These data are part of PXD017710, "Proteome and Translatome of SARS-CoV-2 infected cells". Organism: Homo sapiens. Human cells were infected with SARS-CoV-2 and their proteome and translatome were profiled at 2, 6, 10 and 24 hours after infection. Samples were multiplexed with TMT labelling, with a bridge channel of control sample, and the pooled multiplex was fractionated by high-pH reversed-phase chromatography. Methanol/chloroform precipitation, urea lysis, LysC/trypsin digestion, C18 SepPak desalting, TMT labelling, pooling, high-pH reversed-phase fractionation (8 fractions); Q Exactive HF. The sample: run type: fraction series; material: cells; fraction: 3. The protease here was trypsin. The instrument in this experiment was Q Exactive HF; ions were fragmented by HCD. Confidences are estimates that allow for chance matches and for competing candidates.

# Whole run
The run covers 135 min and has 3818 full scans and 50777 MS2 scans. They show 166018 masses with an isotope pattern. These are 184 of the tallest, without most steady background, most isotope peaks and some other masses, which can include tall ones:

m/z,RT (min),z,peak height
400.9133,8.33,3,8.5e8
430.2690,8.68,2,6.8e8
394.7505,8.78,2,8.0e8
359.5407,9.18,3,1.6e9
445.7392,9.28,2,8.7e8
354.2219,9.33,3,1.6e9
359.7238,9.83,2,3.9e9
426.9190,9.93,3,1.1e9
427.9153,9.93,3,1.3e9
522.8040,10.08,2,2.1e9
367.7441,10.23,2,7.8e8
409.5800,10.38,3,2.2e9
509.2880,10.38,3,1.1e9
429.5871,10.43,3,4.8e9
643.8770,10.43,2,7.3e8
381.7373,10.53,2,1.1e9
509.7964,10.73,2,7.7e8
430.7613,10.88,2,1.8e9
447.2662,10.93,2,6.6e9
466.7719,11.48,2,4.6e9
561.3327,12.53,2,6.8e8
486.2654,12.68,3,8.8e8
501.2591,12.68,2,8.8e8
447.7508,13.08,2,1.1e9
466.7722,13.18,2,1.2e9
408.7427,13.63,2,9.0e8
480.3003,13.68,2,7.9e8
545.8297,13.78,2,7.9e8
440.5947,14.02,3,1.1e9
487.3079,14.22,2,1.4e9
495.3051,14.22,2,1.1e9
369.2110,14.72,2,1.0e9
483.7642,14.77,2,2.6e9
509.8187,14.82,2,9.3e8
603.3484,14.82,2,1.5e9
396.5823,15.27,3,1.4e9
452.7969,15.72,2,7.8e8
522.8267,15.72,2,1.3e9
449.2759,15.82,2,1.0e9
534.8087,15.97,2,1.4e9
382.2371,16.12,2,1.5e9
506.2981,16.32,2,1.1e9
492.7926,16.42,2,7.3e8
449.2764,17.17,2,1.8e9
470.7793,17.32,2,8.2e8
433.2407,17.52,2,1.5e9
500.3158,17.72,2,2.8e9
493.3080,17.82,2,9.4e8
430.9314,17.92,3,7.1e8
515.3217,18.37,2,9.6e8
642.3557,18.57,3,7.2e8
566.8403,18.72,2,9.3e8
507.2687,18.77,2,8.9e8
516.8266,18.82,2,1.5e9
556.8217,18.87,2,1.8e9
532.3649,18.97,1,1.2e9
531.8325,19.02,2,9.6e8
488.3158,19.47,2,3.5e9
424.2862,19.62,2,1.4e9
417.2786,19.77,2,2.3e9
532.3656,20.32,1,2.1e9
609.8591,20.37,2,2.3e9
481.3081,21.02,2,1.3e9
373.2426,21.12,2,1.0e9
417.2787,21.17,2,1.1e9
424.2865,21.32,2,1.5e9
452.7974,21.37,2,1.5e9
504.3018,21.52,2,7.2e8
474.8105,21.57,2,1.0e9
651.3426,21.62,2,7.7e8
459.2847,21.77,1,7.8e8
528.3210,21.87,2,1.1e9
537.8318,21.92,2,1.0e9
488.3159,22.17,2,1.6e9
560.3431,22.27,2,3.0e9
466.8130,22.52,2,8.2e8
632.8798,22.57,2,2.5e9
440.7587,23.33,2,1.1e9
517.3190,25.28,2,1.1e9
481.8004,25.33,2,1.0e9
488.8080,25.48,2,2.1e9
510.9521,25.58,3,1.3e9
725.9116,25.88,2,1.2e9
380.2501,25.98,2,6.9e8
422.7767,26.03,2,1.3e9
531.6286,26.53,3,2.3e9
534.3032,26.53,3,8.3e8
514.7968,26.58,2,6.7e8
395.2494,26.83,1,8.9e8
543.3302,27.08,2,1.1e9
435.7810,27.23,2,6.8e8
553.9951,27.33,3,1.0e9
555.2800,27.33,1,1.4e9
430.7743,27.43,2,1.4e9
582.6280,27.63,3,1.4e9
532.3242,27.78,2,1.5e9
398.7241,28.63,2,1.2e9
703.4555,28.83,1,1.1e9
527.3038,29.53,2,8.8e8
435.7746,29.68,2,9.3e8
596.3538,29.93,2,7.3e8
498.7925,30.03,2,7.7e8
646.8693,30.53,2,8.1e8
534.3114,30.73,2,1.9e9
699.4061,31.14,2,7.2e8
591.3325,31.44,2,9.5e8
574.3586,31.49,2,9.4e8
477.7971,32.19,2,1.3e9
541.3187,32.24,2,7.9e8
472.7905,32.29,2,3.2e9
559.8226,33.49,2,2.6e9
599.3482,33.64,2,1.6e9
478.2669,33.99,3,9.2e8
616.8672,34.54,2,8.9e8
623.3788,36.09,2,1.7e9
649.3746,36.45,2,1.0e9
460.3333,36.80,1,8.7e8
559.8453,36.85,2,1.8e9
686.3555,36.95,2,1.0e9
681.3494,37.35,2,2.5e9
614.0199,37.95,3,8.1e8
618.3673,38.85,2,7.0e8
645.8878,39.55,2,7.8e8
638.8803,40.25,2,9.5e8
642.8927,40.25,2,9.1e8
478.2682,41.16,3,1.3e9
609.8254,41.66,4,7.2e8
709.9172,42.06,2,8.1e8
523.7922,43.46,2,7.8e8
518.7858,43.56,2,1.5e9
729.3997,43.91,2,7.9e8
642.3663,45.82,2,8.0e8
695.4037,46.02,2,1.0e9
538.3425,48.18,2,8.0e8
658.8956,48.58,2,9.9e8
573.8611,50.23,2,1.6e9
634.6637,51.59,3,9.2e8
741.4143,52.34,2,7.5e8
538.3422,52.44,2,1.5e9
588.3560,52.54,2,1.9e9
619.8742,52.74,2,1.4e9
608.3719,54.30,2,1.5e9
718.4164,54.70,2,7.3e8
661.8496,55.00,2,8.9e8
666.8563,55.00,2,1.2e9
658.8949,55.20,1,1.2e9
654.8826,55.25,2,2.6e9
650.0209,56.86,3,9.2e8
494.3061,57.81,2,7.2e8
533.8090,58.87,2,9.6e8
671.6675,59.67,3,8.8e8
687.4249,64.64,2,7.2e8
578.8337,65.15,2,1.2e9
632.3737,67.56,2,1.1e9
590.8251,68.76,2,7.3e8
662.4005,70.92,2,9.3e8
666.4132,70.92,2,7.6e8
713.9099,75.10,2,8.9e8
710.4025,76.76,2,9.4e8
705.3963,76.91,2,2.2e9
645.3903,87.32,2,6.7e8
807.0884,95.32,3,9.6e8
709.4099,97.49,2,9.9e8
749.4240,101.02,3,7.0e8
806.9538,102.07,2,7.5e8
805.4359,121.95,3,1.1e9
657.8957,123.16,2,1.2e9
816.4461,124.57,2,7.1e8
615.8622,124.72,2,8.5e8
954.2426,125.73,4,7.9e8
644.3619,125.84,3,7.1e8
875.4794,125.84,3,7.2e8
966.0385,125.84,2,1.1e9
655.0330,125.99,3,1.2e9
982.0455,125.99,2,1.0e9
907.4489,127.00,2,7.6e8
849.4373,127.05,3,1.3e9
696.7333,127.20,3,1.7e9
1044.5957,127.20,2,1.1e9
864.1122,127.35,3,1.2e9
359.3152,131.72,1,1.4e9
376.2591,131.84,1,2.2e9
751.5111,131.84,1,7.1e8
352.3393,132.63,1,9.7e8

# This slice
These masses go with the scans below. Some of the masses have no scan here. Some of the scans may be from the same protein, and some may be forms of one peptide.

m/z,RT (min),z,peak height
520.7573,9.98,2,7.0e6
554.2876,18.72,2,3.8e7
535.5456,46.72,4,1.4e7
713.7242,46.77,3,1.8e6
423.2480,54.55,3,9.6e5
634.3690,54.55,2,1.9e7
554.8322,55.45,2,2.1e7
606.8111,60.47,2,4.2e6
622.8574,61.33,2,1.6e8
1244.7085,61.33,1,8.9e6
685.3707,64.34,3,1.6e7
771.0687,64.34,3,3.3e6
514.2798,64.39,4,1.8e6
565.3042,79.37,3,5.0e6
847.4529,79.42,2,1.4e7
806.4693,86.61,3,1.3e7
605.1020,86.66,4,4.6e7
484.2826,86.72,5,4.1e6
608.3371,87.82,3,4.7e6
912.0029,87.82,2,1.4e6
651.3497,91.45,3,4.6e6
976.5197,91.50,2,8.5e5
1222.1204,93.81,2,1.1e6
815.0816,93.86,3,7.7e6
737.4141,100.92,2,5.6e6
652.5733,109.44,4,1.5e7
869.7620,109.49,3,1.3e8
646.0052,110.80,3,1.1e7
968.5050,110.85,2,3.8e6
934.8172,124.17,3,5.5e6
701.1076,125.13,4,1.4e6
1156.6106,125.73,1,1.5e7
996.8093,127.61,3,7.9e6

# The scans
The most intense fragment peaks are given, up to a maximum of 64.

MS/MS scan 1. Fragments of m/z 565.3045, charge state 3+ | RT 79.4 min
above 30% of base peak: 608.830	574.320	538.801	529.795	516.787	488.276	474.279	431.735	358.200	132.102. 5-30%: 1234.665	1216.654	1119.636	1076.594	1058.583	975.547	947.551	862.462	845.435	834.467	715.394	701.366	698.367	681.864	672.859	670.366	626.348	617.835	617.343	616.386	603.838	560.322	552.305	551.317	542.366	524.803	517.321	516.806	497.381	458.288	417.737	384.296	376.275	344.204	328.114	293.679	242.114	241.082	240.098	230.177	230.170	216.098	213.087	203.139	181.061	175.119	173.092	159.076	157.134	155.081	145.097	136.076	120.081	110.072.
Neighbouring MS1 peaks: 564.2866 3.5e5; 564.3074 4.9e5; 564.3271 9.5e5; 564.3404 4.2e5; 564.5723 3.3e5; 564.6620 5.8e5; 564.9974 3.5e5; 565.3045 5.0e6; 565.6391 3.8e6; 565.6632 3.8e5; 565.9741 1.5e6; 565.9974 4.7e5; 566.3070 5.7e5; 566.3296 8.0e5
Annotation: {"immonium F": 120.081, "y1": 132.102, "int TA-CO": 145.097, "int TA-H2O": 155.081, "int AS": 159.076, "int TA": 173.092, "y2": 203.139, "int SQ": 216.098, "whole tag": 230.170, "b3^2": 293.679, "b4^2": 358.200, "b5^2": 431.735, "b6^2": 488.276, "b7-H2O^2": 529.795, "b7^2": 538.801, "b8^2": 574.320, "b9-H2O^2": 608.830, "b9^2": 617.835, "b10-H2O^2": 672.859, "b10^2": 681.864, "b4-NH3": 698.367, "b4": 715.394, "a5": 834.467, "b5-NH3": 845.435, "b5": 862.462, "a6": 947.551, "b6": 975.547, "b7-H2O": 1058.583, "b7": 1076.594, "b9-H2O": 1216.654, "b9": 1234.665}
Leading candidate: (+229.16)-RAEEFLTASQEAL
Estimated confidence: 99%

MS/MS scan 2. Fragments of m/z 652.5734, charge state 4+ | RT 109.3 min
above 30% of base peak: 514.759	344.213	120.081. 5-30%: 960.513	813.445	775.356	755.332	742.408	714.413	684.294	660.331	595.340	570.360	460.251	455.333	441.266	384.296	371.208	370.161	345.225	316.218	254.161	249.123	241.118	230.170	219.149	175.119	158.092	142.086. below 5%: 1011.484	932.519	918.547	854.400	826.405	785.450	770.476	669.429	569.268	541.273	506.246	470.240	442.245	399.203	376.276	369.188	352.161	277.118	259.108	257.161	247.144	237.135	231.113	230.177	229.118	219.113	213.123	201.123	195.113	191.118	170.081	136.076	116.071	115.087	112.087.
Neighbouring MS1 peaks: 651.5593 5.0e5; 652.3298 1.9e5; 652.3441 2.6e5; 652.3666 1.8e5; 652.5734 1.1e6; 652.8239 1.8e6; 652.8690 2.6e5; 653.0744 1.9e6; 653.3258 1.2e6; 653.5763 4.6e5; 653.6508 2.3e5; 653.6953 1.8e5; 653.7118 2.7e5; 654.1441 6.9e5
Annotation: {"immonium R-NH3": 112.087, "immonium F": 120.081, "y1-NH3": 158.092, "y1": 175.119, "int FA-CO": 191.118, "int PP": 195.113, "int VE-CO": 201.123, "int FA": 219.113, "int FV-CO": 219.149, "int VE": 229.118, "whole tag": 230.170, "int FV": 247.144, "int EF-CO": 249.123, "int PR": 254.161, "y2-NH3": 257.161, "int EF-H2O": 259.108, "int EF": 277.118, "a1": 316.218, "b1": 344.213, "y3": 345.225, "int DPR": 369.188, "int PPGF": 399.203, "b2": 441.266, "y4-H2O": 442.245, "y4": 460.251, "int PPGFA": 470.240, "y9-NH3^2": 506.246, "y9^2": 514.759, "int PRDAE": 569.268, "b4": 595.340, "y6": 660.331, "int PRDAED": 684.294, "a5": 714.413, "b5": 742.408, "y7": 775.356, "a6": 785.450, "b6": 813.445, "a7": 932.519, "b7": 960.513, "y9-NH3": 1011.484}
Leading candidate: (+229.16)-NPPGFAFVEFEDPRDAEDAVR
Estimated confidence: 99%

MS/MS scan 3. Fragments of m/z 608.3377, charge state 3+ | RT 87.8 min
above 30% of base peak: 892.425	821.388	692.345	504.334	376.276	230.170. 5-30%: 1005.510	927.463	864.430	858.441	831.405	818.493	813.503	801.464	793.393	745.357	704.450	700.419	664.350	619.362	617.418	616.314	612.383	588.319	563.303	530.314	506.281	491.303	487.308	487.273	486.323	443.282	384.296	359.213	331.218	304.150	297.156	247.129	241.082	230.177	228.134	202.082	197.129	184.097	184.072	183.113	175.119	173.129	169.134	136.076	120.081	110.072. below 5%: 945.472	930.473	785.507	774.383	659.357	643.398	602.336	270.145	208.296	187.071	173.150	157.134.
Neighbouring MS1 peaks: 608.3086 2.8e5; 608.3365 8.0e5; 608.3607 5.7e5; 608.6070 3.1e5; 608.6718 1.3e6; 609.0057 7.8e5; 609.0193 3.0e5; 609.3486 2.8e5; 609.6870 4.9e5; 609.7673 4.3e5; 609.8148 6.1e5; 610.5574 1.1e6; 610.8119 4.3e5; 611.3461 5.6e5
Annotation: {"immonium F": 120.081, "int NS-H2O": 184.072, "int GE": 187.071, "int NS": 202.082, "int LN": 228.134, "whole tag": 230.170, "a1": 331.218, "b1": 359.213, "y1": 376.276, "y2-H2O": 486.323, "y2-NH3": 487.308, "y2": 504.334, "b2": 506.281, "b3": 563.303, "prec-H2O^3": 602.336, "y3": 617.418, "a4": 664.350, "b4": 692.345, "y4": 704.450, "a5": 793.393, "y5-NH3": 801.464, "y5": 818.493, "b5": 821.388, "a6": 864.430, "b6": 892.425, "b7": 1005.510}
Leading candidate: (+229.16)-EFGEEALNSLQK(+229.16)
Estimated confidence: 99%

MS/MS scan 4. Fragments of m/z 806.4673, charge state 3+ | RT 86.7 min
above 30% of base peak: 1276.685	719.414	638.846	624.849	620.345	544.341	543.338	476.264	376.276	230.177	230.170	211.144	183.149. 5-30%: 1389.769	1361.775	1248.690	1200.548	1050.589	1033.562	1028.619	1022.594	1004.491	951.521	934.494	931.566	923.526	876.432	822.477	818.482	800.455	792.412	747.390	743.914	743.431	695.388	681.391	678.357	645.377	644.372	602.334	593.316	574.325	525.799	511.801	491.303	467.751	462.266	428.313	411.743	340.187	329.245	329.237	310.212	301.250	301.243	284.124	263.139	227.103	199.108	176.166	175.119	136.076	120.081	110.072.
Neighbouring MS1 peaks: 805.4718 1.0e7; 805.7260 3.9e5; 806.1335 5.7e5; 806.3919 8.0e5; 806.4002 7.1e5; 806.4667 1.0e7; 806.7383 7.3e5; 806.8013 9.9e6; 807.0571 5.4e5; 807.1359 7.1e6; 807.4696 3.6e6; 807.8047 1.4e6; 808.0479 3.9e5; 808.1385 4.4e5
Annotation: {"immonium H": 110.072, "int LP-CO": 183.149, "int PE-CO": 199.108, "int LP": 211.144, "int PE": 227.103, "whole tag": 230.170, "int PLV": 310.212, "int PEL": 340.187, "y1": 376.276, "b5^2": 411.743, "b6-NH3^2": 467.751, "b6^2": 476.264, "y2": 491.303, "b7^2": 525.799, "b8^2": 574.325, "y3-H2O": 602.334, "y3": 620.345, "b9^2": 638.846, "b10^2": 695.388, "y4": 719.414, "b11^2": 743.914, "b12^2": 800.455, "y5": 818.482, "b5": 822.477, "a6": 923.526, "y6": 931.566, "b6-NH3": 934.494, "b6": 951.521, "a7": 1022.594, "y7": 1028.619, "b7-NH3": 1033.562, "b7": 1050.589, "a9": 1248.690, "b9": 1276.685, "a10": 1361.775, "b10": 1389.769}
Leading candidate: (+229.16)-GHRIEEVPELPLVVEDK(+229.16)
Estimated confidence: 99%

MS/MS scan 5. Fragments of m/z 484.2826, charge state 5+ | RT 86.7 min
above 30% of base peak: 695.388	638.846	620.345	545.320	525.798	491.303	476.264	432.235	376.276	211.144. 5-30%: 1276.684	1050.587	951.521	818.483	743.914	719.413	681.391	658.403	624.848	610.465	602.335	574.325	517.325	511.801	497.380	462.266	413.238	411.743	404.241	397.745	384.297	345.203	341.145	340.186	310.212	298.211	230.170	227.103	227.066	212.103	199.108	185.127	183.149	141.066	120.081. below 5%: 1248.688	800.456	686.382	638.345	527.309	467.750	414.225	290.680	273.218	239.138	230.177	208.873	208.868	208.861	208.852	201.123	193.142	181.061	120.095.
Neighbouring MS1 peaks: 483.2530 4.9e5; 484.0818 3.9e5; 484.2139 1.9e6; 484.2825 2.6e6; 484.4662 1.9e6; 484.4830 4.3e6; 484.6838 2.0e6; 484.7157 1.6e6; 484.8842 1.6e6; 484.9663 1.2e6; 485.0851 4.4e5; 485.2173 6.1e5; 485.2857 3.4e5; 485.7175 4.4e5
Same neutral mass as scan 4, at another charge and at about the same time. The peaks in common include that scan's b10^2, b11^2, b12^2, y1, y2, y3, y4 and y5.
Annotation: {"int LP-CO": 183.149, "int PE-CO": 199.108, "int LP": 211.144, "int PE": 227.103, "whole tag": 230.170, "b3^2": 290.680, "int PLV": 310.212, "int PEL": 340.186, "y1": 376.276, "b5^2": 411.743, "b6-NH3^2": 467.750, "b6^2": 476.264, "y2": 491.303, "b7^2": 525.798, "b8^2": 574.325, "y3-H2O": 602.335, "y3": 620.345, "b9^2": 638.846, "b10-H2O^2": 686.382, "b10^2": 695.388, "y4": 719.413, "b11^2": 743.914, "b12^2": 800.456, "y5": 818.483, "b6": 951.521, "b7": 1050.587, "a9": 1248.688, "b9": 1276.684}
Leading candidate: (+229.16)-GHRIEEVPELPLVVEDK(+229.16)
Estimated confidence: 99%

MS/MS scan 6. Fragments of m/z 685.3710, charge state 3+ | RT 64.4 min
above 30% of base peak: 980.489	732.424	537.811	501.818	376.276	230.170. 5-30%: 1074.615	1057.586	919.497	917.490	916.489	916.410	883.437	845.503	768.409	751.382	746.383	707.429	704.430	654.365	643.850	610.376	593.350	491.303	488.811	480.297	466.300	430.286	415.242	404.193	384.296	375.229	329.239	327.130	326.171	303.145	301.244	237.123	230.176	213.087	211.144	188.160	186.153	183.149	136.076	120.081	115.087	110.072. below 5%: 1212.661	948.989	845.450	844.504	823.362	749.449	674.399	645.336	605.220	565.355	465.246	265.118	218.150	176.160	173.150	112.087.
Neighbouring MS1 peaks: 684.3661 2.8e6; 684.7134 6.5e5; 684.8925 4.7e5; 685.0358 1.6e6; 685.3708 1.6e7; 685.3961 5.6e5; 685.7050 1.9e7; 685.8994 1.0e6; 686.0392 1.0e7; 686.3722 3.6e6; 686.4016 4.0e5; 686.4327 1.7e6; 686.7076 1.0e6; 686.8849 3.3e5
Annotation: {"immonium R-NH3": 112.087, "immonium Y": 136.076, "int PL-CO": 183.149, "int PL": 211.144, "int DP": 213.087, "whole tag": 230.170, "int TY-CO": 237.123, "int TY": 265.118, "a1": 301.244, "int PLD": 326.171, "int PDN": 327.130, "b1": 329.239, "b4^2": 375.229, "y1": 376.276, "b5-NH3^2": 415.242, "b2": 430.286, "b6^2": 480.297, "y2": 491.303, "b7^2": 537.811, "a3": 565.355, "b3": 593.350, "int PDNYD": 605.220, "b9^2": 643.850, "y3": 654.365, "b4-NH3": 732.424, "b4": 749.449, "y4-NH3": 751.382, "y4": 768.409, "y5": 883.437, "y6": 980.489, "b7-NH3": 1057.586, "b7": 1074.615}
Leading candidate: (+229.16)-VTYRPLDPDNYDK(+229.16)
Estimated confidence: 99%

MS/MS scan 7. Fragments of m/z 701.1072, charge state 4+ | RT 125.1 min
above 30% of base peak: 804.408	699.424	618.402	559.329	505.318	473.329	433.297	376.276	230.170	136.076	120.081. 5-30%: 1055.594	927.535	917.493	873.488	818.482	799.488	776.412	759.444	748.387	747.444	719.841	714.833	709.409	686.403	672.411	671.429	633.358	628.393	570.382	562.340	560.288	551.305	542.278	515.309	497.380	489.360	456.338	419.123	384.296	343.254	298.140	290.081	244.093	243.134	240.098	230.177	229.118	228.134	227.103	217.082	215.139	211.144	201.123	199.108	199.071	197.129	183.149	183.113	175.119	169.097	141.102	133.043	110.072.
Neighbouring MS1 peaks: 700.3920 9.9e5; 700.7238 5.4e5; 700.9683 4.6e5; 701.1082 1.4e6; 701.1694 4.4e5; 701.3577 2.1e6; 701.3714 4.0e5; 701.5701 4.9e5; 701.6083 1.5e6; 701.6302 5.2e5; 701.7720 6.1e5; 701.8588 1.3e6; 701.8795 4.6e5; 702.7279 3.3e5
Annotation: {"immonium C(cam)": 133.043, "immonium Y": 136.076, "int AGV": 228.134, "whole tag": 230.170, "int DAG": 244.093, "b1": 343.254, "y1": 376.276, "int C(+57.02)EE": 419.123, "b2": 456.338, "y2": 505.318, "b3": 570.382, "y3": 618.402, "a4": 671.429, "b4": 699.424, "y4": 747.444, "y5": 818.482, "b6": 927.535, "b8": 1055.594}
Leading candidate: (+229.16)-ILNEIDAGVC(+57.02)EEM(+15.99)TYAEIEK(+229.16)
Estimated confidence: 99%

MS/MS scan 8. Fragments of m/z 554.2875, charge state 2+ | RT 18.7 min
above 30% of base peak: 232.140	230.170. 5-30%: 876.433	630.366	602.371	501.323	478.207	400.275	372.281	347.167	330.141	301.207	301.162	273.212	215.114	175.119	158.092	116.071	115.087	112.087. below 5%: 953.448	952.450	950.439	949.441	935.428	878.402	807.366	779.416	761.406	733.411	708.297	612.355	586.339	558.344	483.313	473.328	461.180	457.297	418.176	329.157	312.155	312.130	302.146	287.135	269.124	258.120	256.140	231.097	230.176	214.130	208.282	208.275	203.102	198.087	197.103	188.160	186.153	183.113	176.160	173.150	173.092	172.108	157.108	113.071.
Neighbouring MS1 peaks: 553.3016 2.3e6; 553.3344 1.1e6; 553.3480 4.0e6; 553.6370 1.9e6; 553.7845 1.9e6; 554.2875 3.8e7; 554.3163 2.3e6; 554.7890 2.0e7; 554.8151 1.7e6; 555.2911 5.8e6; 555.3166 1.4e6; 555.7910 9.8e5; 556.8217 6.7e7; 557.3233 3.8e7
Annotation: {"immonium R-NH3": 112.087, "y1-H2O": 157.108, "y1-NH3": 158.092, "y1": 175.119, "y2-H2O": 214.130, "y2-NH3": 215.114, "whole tag": 230.170, "y4-NH3^2": 231.097, "y2": 232.140, "a1": 273.212, "b1": 301.207, "y3-H2O": 329.157, "y3-NH3": 330.141, "y3": 347.167, "a2": 372.281, "b2": 400.275, "y4-NH3": 461.180, "a3": 473.328, "y4": 478.207, "b3-H2O": 483.313, "b3": 501.323, "a4": 602.371, "b4-H2O": 612.355, "b4": 630.366, "y6": 708.297, "a5": 733.411, "b5": 761.406, "y7": 807.366, "b6": 876.433}
Leading candidate: (+229.16)-AVTEMN(+0.98)GR
Estimated confidence: 99%

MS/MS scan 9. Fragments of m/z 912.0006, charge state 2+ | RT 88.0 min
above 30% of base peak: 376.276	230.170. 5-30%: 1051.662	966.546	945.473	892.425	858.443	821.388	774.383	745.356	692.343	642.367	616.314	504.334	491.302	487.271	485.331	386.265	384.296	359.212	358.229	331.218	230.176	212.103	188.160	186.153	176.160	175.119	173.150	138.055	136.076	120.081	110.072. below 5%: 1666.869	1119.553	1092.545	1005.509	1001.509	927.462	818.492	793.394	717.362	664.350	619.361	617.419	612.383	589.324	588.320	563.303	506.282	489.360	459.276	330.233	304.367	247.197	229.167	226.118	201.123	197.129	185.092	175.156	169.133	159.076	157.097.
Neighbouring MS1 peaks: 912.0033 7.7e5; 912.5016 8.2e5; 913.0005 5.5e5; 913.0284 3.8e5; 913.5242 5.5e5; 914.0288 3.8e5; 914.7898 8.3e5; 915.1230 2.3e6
The same neutral mass as scan 3, at another charge and at about the same time. Shared peaks include scan 3's b4, b5, b6, b7, y1, y2, y3 and y5.
Annotation: {"immonium F": 120.081, "whole tag": 230.170, "a1": 331.218, "b1": 359.212, "y1": 376.276, "y2": 504.334, "b2": 506.282, "b3": 563.303, "y3": 617.419, "a4": 664.350, "b4": 692.343, "a5": 793.394, "y5": 818.492, "b5": 821.388, "b6": 892.425, "b7": 1005.509, "b8": 1119.553}
Leading candidate: (+229.16)-EFGEEALNSLQK(+229.16)
Estimated confidence: 99%

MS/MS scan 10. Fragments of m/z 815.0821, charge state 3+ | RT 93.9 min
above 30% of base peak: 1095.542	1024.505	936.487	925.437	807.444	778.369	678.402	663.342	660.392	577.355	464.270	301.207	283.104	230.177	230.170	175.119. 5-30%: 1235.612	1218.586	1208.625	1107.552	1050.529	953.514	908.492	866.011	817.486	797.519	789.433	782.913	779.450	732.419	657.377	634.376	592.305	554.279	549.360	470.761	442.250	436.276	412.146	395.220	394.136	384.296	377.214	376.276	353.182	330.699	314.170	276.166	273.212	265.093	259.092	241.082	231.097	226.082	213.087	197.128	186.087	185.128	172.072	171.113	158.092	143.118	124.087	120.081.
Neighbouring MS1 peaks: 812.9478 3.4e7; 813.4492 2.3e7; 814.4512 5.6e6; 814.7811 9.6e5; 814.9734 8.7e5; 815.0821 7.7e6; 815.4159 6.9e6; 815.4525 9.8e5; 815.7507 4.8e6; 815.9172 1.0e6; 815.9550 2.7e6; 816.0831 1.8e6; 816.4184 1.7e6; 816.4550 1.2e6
Annotation: {"immonium F": 120.081, "int AV-CO": 143.118, "y1-NH3": 158.092, "int AV": 171.113, "int NG": 172.072, "y1": 175.119, "int IA": 185.128, "int GQ": 186.087, "int TE-H2O": 213.087, "whole tag": 230.170, "int TE": 231.097, "int EE-H2O": 241.082, "int EE": 259.092, "a1": 273.212, "y2": 276.166, "b1": 301.207, "y3": 377.214, "a2": 436.276, "b2": 464.270, "a3": 549.360, "b3": 577.355, "y5": 592.305, "b4-H2O": 660.392, "y6": 663.342, "b4": 678.402, "y7": 778.369, "a5": 779.450, "b5-H2O": 789.433, "b5": 807.444, "a6": 908.492, "y8": 925.437, "b6": 936.487, "y9": 1024.505, "b7": 1050.529, "y10": 1095.542, "b8": 1107.552, "y11": 1208.625, "b9-NH3": 1218.586, "b9": 1235.612}
Leading candidate: (+229.16)-AYLTEENGQIAVFDATNTTR
Estimated confidence: 99%

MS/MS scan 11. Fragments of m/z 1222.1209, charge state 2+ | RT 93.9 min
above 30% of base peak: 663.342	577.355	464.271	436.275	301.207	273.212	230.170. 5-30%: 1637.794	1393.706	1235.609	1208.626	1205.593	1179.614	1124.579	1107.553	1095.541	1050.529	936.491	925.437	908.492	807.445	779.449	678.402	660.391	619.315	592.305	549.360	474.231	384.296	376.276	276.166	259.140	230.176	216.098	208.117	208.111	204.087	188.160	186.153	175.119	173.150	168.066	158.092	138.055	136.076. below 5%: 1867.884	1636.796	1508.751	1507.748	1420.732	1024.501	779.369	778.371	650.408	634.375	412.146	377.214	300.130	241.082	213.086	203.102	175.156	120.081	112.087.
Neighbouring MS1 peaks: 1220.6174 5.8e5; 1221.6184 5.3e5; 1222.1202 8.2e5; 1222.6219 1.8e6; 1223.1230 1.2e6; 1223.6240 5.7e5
Same neutral mass as scan 10, at another charge and at about the same time. Recurring here: scan 10's y3, y5, y6, y7, y8, y9, y10 and y11.
Annotation: {"immonium R-NH3": 112.087, "immonium F": 120.081, "immonium Y": 136.076, "y1-NH3": 158.092, "y1": 175.119, "int TT": 203.102, "int TN": 216.098, "whole tag": 230.170, "y2-NH3": 259.140, "a1": 273.212, "y2": 276.166, "int NGQ": 300.130, "b1": 301.207, "y3": 377.214, "a2": 436.275, "b2": 464.271, "y4-NH3": 474.231, "a3": 549.360, "b3": 577.355, "y5": 592.305, "a4": 650.408, "b4-H2O": 660.391, "y6": 663.342, "b4": 678.402, "y7": 778.371, "y7 M+1": 779.369, "a5": 779.449, "b5": 807.445, "a6": 908.492, "y8": 925.437, "b6": 936.491, "y9": 1024.501, "b7": 1050.529, "y10": 1095.541, "b8": 1107.553, "y11": 1208.626, "b9": 1235.609, "y13": 1393.706, "y14": 1507.748, "y14 M+1": 1508.751, "y15": 1636.796, "y15 M+1": 1637.794}
Leading candidate: (+229.16)-AYLTEENGQIAVFDATNTTR
Estimated confidence: 99%

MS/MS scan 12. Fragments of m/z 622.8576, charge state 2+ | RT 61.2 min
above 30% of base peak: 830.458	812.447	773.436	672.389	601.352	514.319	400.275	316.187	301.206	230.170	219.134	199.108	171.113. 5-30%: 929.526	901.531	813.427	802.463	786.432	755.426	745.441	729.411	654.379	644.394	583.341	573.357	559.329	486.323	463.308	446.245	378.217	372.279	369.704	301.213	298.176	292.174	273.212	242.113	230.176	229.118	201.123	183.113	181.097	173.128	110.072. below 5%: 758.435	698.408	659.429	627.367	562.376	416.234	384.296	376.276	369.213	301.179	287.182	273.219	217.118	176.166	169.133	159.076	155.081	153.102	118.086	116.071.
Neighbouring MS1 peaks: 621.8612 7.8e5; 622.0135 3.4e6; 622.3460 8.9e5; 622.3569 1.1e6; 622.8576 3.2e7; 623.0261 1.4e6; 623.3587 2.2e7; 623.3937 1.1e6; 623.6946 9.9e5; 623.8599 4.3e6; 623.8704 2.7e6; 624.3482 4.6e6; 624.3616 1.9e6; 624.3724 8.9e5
Annotation: {"y1": 118.086, "int SA": 159.076, "int PT-CO": 171.113, "int PT-H2O": 181.097, "int PT": 199.108, "y2-H2O": 201.123, "y2": 219.134, "whole tag": 230.170, "a1": 273.212, "y3-H2O": 298.176, "b1": 301.206, "y3": 316.187, "a2": 372.279, "b2": 400.275, "a3": 486.323, "b3": 514.319, "a4": 573.357, "b4-H2O": 583.341, "b4": 601.352, "a5": 644.394, "b5-H2O": 654.379, "b5": 672.389, "a6": 745.441, "b6-H2O": 755.426, "b6": 773.436, "a7": 802.463, "b7-H2O": 812.447, "b7-NH3": 813.427, "b7": 830.458, "a8": 901.531, "b8": 929.526}
Leading candidate: (+229.16)-AVNSATGVPTV
Estimated confidence: 99%

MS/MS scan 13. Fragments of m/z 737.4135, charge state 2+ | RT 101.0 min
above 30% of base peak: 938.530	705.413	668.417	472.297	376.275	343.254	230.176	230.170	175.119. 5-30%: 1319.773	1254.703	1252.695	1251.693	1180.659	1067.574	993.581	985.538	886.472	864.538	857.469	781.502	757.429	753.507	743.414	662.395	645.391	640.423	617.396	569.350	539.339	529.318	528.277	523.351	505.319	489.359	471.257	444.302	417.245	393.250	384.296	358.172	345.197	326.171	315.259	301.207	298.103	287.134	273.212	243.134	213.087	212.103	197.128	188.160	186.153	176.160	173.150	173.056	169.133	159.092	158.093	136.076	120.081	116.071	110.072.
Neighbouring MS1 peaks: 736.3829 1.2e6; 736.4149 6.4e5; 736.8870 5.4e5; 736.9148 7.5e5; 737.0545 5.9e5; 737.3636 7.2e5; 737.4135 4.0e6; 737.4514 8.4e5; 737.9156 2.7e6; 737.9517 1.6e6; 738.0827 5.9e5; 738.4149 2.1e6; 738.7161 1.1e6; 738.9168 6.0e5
Annotation: {"y1-NH3": 158.093, "y1": 175.119, "whole tag": 230.170, "y2-NH3": 287.134, "a1": 315.259, "int EPV": 326.171, "b1": 343.254, "y3": 417.245, "a2": 444.302, "b2": 472.297, "y4-H2O": 528.277, "b3": 569.350, "a4": 640.423, "b4": 668.417, "prec-CH4SO^2": 705.413, "a5": 753.507, "b5": 781.502, "b6-CH4SO": 864.538, "y8-CH4SO": 938.530, "b7-CH4SO": 993.581, "y9-CH4SO": 1067.574}
Leading candidate: (+229.16)-LEPVIM(+15.99)ELER
Estimated confidence: 99%

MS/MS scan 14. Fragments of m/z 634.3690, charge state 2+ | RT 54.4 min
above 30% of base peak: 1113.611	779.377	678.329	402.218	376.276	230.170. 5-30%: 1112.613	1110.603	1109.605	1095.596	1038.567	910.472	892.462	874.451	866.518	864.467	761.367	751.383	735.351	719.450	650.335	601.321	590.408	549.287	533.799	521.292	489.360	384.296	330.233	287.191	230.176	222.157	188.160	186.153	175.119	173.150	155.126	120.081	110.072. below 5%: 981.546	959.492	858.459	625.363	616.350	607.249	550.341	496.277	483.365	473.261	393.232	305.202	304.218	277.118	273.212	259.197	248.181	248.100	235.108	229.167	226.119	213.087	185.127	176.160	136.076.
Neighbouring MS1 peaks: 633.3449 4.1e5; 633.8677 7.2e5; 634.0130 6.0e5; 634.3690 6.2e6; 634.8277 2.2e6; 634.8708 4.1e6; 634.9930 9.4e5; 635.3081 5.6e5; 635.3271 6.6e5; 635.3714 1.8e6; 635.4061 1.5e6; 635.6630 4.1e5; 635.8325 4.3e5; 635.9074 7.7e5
Annotation: {"immonium F": 120.081, "whole tag": 230.170, "a1": 259.197, "int FE": 277.118, "b1": 287.191, "y1": 376.276, "b2": 402.218, "y2": 489.360, "a3": 521.292, "b3": 549.287, "y3": 590.408, "prec-H2O^2": 625.363, "a4": 650.335, "b4": 678.329, "y4": 719.450, "a5": 751.383, "b5-H2O": 761.367, "b5": 779.377, "a6": 864.467, "y5": 866.518, "b6-H2O": 874.451, "b6": 892.462, "y6": 981.546}
Leading candidate: (+229.16)-GDFETIK(+229.16)
Estimated confidence: 99%

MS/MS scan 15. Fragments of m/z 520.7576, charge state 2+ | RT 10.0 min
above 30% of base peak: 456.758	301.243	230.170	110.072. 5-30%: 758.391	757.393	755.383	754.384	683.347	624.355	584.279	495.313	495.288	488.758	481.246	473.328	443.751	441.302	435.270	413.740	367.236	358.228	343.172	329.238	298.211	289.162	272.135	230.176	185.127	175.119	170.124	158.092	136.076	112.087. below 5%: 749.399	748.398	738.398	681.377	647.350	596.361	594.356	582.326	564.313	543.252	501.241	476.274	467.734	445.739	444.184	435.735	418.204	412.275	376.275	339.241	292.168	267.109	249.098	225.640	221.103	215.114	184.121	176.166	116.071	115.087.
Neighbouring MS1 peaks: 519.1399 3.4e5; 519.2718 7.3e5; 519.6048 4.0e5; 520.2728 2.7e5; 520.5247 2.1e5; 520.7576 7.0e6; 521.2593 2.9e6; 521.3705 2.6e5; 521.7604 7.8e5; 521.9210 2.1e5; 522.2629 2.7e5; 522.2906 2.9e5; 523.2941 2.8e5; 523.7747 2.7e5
Annotation: {"immonium R-NH3": 112.087, "y1-NH3": 158.092, "y1": 175.119, "y2-NH3": 215.114, "whole tag": 230.170, "y3-NH3": 272.135, "y3": 289.162, "a1": 301.243, "b1": 329.238, "b2-CH4SO": 412.275, "y4": 418.204, "b2": 476.274, "prec-CH4SO^2": 488.758, "y5-CH4SO": 501.241}
Leading candidate: (+229.16)-VM(+15.99)M(+15.99)EGGR
Estimated confidence: 99%

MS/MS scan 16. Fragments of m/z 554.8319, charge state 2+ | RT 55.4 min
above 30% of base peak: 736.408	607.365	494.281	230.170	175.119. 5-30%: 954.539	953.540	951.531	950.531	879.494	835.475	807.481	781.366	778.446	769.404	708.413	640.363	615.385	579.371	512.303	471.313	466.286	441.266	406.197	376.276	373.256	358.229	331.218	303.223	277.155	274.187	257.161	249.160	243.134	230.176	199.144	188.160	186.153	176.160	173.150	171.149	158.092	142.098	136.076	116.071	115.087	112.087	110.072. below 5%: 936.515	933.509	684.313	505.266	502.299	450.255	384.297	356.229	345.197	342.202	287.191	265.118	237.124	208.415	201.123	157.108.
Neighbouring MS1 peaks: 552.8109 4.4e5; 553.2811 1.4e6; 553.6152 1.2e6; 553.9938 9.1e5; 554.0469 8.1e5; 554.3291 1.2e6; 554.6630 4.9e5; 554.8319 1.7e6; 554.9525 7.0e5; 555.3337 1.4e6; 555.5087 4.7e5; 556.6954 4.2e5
Annotation: {"immonium R-NH3": 112.087, "immonium Y": 136.076, "y1-H2O": 157.108, "y1-NH3": 158.092, "int VV-CO": 171.149, "y1": 175.119, "int VV": 199.144, "whole tag": 230.170, "int LE": 243.134, "int YL-CO": 249.160, "y2-NH3": 257.161, "y2": 274.187, "int YL": 277.155, "a1": 303.223, "b1": 331.218, "int LEV": 342.202, "y3-NH3": 356.229, "y3": 373.256, "int YLE": 406.197, "a2": 466.286, "b2": 494.281, "y4": 502.299, "int YLEV": 505.266, "a3": 579.371, "b3": 607.365, "y5": 615.385, "a4": 708.413, "b4": 736.408, "y6": 778.446, "a5": 807.481, "b5": 835.475}
Leading candidate: (+229.16)-TYLEVVR
Estimated confidence: 99%

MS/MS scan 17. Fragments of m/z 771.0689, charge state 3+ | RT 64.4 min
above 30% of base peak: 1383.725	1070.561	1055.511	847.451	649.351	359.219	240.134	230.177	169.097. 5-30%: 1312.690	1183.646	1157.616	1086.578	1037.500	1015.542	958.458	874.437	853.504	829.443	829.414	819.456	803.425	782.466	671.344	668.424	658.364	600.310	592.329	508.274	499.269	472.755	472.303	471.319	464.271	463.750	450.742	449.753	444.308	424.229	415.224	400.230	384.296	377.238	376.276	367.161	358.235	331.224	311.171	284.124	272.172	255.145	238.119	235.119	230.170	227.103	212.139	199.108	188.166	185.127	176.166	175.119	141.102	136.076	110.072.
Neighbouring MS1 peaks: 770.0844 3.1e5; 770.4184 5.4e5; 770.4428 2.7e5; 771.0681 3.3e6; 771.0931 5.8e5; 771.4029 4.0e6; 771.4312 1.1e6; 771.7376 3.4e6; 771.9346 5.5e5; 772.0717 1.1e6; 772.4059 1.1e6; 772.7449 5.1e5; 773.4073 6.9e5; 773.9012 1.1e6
Annotation: {"y1": 175.119, "whole tag": 230.170, "int PAA": 240.134, "y2-NH3": 255.145, "y2": 272.172, "int PEG": 284.124, "int PAAA": 311.171, "b1": 377.238, "y4": 400.230, "b2": 464.271, "b3": 592.329, "y6": 600.310, "b4": 649.351, "y7": 671.344, "a6": 819.456, "y9": 829.414, "b6-H2O": 829.443, "b6": 847.451, "y10": 958.458, "b8": 1015.542, "y11-H2O": 1037.500, "y11": 1055.511, "b9": 1086.578, "b10": 1157.616}
Leading candidate: (+229.16)-FSQGPTPAAAVPEGTAAEGAPR
Estimated confidence: 99%

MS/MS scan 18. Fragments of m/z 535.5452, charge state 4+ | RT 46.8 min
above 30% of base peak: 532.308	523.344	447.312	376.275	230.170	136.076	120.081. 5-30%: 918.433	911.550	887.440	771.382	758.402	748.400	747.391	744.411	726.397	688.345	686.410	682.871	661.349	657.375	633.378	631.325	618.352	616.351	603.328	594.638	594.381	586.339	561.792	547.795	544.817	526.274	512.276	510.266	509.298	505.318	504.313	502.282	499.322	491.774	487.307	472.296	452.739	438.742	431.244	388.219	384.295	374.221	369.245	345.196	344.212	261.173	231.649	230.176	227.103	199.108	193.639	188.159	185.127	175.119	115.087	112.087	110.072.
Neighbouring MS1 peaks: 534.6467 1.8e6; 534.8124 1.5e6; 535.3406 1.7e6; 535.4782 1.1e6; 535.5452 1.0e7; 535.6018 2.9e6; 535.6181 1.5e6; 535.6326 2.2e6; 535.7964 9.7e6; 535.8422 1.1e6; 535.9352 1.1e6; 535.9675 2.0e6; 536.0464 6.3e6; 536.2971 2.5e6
Annotation: {"immonium R-NH3": 112.087, "immonium F": 120.081, "immonium Y": 136.076, "int AL": 185.127, "b1^2": 193.639, "int PE-CO": 199.108, "int PE": 227.103, "whole tag": 230.170, "y1": 376.275, "b4^2": 388.219, "b5^2": 452.739, "y2-H2O": 487.307, "y2": 505.318, "y6^2": 509.298, "b6^2": 526.274, "b2-NH3": 532.308, "y7^2": 544.817, "b7^2": 561.792, "y3-NH3": 616.351, "y8^2": 618.352, "y3": 633.378, "y9^2": 682.871, "y10^2": 747.391, "y4": 748.400, "b4-NH3": 758.402, "b5-NH3": 887.440}
Leading candidate: (+229.16)-RYPEEFALRDQEK(+229.16)
Estimated confidence: 99%

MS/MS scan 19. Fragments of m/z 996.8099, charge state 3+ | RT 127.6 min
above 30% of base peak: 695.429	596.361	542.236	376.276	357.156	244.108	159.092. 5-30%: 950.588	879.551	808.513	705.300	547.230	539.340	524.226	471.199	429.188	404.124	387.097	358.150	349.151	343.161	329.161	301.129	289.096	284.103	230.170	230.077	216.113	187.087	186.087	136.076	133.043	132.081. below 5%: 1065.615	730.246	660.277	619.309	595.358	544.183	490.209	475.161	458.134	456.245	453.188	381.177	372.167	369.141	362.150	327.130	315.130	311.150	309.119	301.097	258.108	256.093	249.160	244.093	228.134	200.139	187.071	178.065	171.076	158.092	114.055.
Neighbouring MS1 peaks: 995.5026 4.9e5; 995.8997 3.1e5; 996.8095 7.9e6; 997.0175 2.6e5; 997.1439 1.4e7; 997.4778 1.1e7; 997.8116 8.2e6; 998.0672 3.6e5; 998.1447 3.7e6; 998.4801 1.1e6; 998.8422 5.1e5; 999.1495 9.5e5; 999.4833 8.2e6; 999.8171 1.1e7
Annotation: {"b1": 114.055, "immonium C(cam)": 133.043, "immonium Y": 136.076, "int NA-CO": 158.092, "immonium W": 159.092, "b2": 171.076, "int NA": 186.087, "int AD": 187.071, "int NL-CO": 200.139, "int GW-CO": 216.113, "int NL": 228.134, "int DN": 230.077, "whole tag": 230.170, "int QD": 244.093, "int GW": 244.108, "int DAA": 258.108, "int C(+57.02)Q": 289.096, "int WN": 301.129, "int QDA": 315.130, "a3": 329.161, "int IDN": 343.161, "int NAY": 349.151, "b3": 357.156, "int GWN": 358.150, "int WNA": 372.167, "y1": 376.276, "int C(+57.02)QD": 404.124, "int GWNA": 429.188, "b4-H2O": 453.188, "int IDNL": 456.245, "b4": 471.199, "int C(+57.02)QDA": 475.161, "b5-H2O": 524.226, "y2": 539.340, "b5": 542.236, "y3": 596.361, "y4": 695.429, "b6": 705.300, "y5": 808.513, "y6": 879.551, "y7": 950.588, "y8": 1065.615}
Leading candidate: (+42.01)-AGWNAYIDNLMADGTC(+57.02)QDAAIVGYK(+229.16)
Estimated confidence: 99%

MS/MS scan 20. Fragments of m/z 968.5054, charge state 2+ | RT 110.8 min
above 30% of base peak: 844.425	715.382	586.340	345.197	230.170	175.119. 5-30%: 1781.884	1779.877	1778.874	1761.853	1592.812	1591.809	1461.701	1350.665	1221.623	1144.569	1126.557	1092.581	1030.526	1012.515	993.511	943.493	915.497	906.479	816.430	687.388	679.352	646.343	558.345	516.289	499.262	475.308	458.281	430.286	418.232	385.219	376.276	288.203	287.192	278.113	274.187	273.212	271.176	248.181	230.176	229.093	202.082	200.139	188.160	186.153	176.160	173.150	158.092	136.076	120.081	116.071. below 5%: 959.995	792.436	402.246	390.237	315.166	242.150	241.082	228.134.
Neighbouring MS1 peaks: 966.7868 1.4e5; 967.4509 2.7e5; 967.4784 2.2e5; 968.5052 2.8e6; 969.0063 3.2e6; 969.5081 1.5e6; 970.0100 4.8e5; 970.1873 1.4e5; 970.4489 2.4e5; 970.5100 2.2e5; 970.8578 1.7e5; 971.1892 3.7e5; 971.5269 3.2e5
Annotation: {"immonium Y": 136.076, "y1-NH3": 158.092, "y1": 175.119, "int NL-CO": 200.139, "int SN": 202.082, "int NL": 228.134, "int NN": 229.093, "whole tag": 230.170, "int LQ": 242.150, "y2-NH3": 271.176, "int YN": 278.113, "y2": 288.203, "int SNL": 315.166, "b1": 345.197, "y3-NH3": 385.219, "y3": 402.246, "a2": 430.286, "b2": 458.281, "y4-NH3": 499.262, "y4": 516.289, "a3": 558.345, "b3": 586.340, "y5": 679.352, "a4": 687.388, "b4": 715.382, "y6": 792.436, "a5": 816.430, "b5": 844.425, "y7": 906.479, "a6": 915.497, "b6": 943.493, "prec-NH3^2": 959.995, "y8": 993.511, "b7-H2O": 1012.515, "b7": 1030.526, "y9": 1092.581, "b8-H2O": 1126.557, "b8": 1144.569, "y10": 1221.623, "y11": 1350.665, "y12-NH3": 1461.701, "y13": 1591.809, "y13 M+1": 1592.812}
Leading candidate: (+229.16)-DLQEEVSNLYNNIR
Estimated confidence: 99%

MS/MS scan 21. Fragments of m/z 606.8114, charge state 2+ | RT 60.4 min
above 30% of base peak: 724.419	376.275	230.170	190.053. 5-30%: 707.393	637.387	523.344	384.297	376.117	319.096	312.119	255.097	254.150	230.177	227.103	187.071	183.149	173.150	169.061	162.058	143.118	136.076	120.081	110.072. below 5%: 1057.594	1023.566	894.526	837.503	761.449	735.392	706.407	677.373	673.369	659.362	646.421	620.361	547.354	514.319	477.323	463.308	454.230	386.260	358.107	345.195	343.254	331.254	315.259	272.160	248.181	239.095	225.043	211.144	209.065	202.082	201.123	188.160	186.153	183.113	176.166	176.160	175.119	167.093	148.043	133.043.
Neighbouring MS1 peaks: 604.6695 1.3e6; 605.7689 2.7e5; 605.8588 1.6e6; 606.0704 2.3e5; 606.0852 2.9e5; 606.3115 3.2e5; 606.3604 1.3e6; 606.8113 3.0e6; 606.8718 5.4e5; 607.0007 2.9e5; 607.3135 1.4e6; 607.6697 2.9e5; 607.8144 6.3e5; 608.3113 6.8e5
Annotation: {"immonium F": 120.081, "a1": 162.058, "int EG-H2O": 169.061, "int IS-H2O": 183.113, "int EG": 187.071, "b1": 190.053, "int IS": 201.123, "int SN": 202.082, "whole tag": 230.170, "b2-CH4SO": 255.097, "b3-CH4SO": 312.119, "b2": 319.096, "b3-H2O": 358.107, "b3": 376.117, "y1": 376.275, "y2": 523.344, "y3-NH3": 620.361, "y3": 637.387, "y4-H2O": 706.407, "y4-NH3": 707.393, "y4": 724.419, "y5": 837.503, "y6": 894.526, "y7": 1023.566}
Leading candidate: (+42.01)-M(+15.99)EGISNFK(+229.16)
Estimated confidence: 99%

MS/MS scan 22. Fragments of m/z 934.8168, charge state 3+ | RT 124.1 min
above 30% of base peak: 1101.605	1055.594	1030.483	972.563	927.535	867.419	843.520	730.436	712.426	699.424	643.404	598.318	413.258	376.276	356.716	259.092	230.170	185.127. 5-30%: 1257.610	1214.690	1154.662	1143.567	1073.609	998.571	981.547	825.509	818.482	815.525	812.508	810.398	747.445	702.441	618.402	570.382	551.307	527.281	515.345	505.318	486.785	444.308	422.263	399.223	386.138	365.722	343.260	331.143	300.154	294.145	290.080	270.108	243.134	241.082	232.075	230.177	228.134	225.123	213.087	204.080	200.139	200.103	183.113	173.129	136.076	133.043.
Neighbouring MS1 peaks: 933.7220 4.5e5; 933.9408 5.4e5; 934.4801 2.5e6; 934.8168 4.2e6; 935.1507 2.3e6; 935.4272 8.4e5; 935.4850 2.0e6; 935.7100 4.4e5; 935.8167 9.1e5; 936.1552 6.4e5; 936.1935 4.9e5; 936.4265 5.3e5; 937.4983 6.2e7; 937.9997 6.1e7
Annotation: {"immonium C(cam)": 133.043, "immonium Y": 136.076, "whole tag": 230.170, "y1": 376.276, "y2": 505.318, "b3": 570.382, "y3": 618.402, "b4": 699.424, "y4": 747.445, "b5": 812.508, "y5": 818.482, "b6": 927.535, "y6": 981.547, "b7": 998.571, "b8": 1055.594, "b9": 1154.662}
Leading candidate: (+229.16)-ILNEIDAGVC(+57.02)EEM(+15.99)TYAEIEK(+229.16) selected as M+1
Estimated confidence: 90%

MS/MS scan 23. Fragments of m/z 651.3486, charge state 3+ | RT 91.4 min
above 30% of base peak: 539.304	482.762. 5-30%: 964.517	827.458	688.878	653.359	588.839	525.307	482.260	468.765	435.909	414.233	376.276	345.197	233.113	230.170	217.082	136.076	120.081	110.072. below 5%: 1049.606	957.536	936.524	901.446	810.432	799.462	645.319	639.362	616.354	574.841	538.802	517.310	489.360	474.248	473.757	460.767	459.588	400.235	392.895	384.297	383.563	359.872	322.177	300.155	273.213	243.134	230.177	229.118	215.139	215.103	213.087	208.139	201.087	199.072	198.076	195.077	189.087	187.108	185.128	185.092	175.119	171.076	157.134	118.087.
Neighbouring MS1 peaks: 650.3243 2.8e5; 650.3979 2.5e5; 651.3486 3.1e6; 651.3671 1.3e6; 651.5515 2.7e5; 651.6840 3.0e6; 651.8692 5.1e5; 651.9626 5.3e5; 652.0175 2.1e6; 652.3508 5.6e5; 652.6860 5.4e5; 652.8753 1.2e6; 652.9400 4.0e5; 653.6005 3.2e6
Annotation: {"immonium H": 110.072, "y1": 118.087, "int AL-CO": 157.134, "int PS": 185.092, "int AL": 185.128, "int TD-CO": 189.087, "int TD-H2O": 199.072, "int EA": 201.087, "y2-H2O": 215.103, "int LE-CO": 215.139, "int TD": 217.082, "int VE": 229.118, "whole tag": 230.170, "y2": 233.113, "int LE": 243.134, "int VEA": 300.155, "b1": 345.197, "b6^2": 414.233, "b7-H2O^2": 473.757, "b7-NH3^2": 474.248, "b7^2": 482.762, "b8^2": 539.304, "b9^2": 588.839, "b10^2": 653.359, "b11^2": 688.878, "a6": 799.462, "b6-NH3": 810.432, "b6": 827.458, "a7": 936.524, "b7": 964.517}
Leading candidate: (+229.16)-DRPSAAHIVEALETDV
Estimated confidence: 99%

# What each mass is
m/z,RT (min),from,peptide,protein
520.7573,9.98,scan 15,(+229.16)-VM(+15.99)M(+15.99)EGGR,PABPC1 (or a close relative)
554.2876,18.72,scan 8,(+229.16)-AVTEMN(+0.98)GR,PABPC1 (or a close relative)
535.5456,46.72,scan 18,(+229.16)-RYPEEFALRDQEK(+229.16),PFKFB2
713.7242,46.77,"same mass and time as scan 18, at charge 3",(+229.16)-RYPEEFALRDQEK(+229.16),PFKFB2
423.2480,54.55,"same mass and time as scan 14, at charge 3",(+229.16)-GDFETIK(+229.16),PBK
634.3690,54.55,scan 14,(+229.16)-GDFETIK(+229.16),PBK
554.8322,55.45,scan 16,(+229.16)-TYLEVVR,UFL1
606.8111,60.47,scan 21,(+42.01)-M(+15.99)EGISNFK(+229.16),PBK
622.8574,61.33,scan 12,(+229.16)-AVNSATGVPTV,PABPC1 (or a close relative)
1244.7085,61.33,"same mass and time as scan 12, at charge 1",(+229.16)-AVNSATGVPTV,PABPC1 (or a close relative)
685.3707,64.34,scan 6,(+229.16)-VTYRPLDPDNYDK(+229.16),PFKFB2
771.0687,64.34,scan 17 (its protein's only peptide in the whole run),(+229.16)-FSQGPTPAAAVPEGTAAEGAPR,DUS3L (rests on one peptide)
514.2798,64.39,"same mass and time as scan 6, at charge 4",(+229.16)-VTYRPLDPDNYDK(+229.16),PFKFB2
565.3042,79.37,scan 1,(+229.16)-RAEEFLTASQEAL,PPP2R5D
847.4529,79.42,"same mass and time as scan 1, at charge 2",(+229.16)-RAEEFLTASQEAL,PPP2R5D
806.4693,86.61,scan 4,(+229.16)-GHRIEEVPELPLVVEDK(+229.16),RPL4
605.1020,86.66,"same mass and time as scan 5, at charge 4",(+229.16)-GHRIEEVPELPLVVEDK(+229.16),RPL4
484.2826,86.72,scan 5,(+229.16)-GHRIEEVPELPLVVEDK(+229.16),RPL4
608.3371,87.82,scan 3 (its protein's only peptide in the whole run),(+229.16)-EFGEEALNSLQK(+229.16),NUDT9 (rests on one peptide)
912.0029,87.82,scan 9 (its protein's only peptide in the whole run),(+229.16)-EFGEEALNSLQK(+229.16),NUDT9 (rests on one peptide)
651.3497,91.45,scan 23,(+229.16)-DRPSAAHIVEALETDV,PBK
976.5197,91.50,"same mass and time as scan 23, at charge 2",(+229.16)-DRPSAAHIVEALETDV,PBK
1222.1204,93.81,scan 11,(+229.16)-AYLTEENGQIAVFDATNTTR,PFKFB2
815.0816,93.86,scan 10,(+229.16)-AYLTEENGQIAVFDATNTTR,PFKFB2
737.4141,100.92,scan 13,(+229.16)-LEPVIM(+15.99)ELER,PFKFB2 (or a close relative)
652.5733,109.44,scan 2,(+229.16)-NPPGFAFVEFEDPRDAEDAVR,SRSF7
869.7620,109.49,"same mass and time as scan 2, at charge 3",(+229.16)-NPPGFAFVEFEDPRDAEDAVR,SRSF7
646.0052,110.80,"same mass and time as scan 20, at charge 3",(+229.16)-DLQEEVSNLYNNIR,UFL1
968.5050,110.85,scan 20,(+229.16)-DLQEEVSNLYNNIR,UFL1
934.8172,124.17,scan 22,(+229.16)-ILNEIDAGVC(+57.02)EEM(+15.99)TYAEIEK(+229.16) selected as M+1,PFKFB2
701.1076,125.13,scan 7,(+229.16)-ILNEIDAGVC(+57.02)EEM(+15.99)TYAEIEK(+229.16),PFKFB2
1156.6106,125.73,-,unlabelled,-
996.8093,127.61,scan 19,(+42.01)-AGWNAYIDNLMADGTC(+57.02)QDAAIVGYK(+229.16),PFN1

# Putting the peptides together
- Scans 6, 7, 10, 11, 13, 18 and 22: 5 peptides of 6-phosphofructo-2-kinase/fructose-2,6-bisphosphatase 2 (PFKFB2, O60825). These scans cover residues 115-134, 199-211, 323-355 and 373-382 of its 505 residues. 1 of the peptides could also come from a close relative.
- Scans 8, 12 and 15: 3 peptides of Polyadenylate-binding protein 1 (PABPC1, P11940). These scans cover residues 325-331, 349-356 and 626-636 of its 636 residues. Each could also come from a close relative.
- Scans 14, 21 and 23: 3 peptides of Lymphokine-activated killer T-cell-originated protein kinase (PBK, Q96KB5). These scans cover residues 1-8, 177-183 and 307-322 of its 322 residues.
- Scans 16 and 20: 2 peptides of E3 UFM1-protein ligase 1 (UFL1, O94874). These scans cover residues 512-518 and 539-552 of its 794 residues.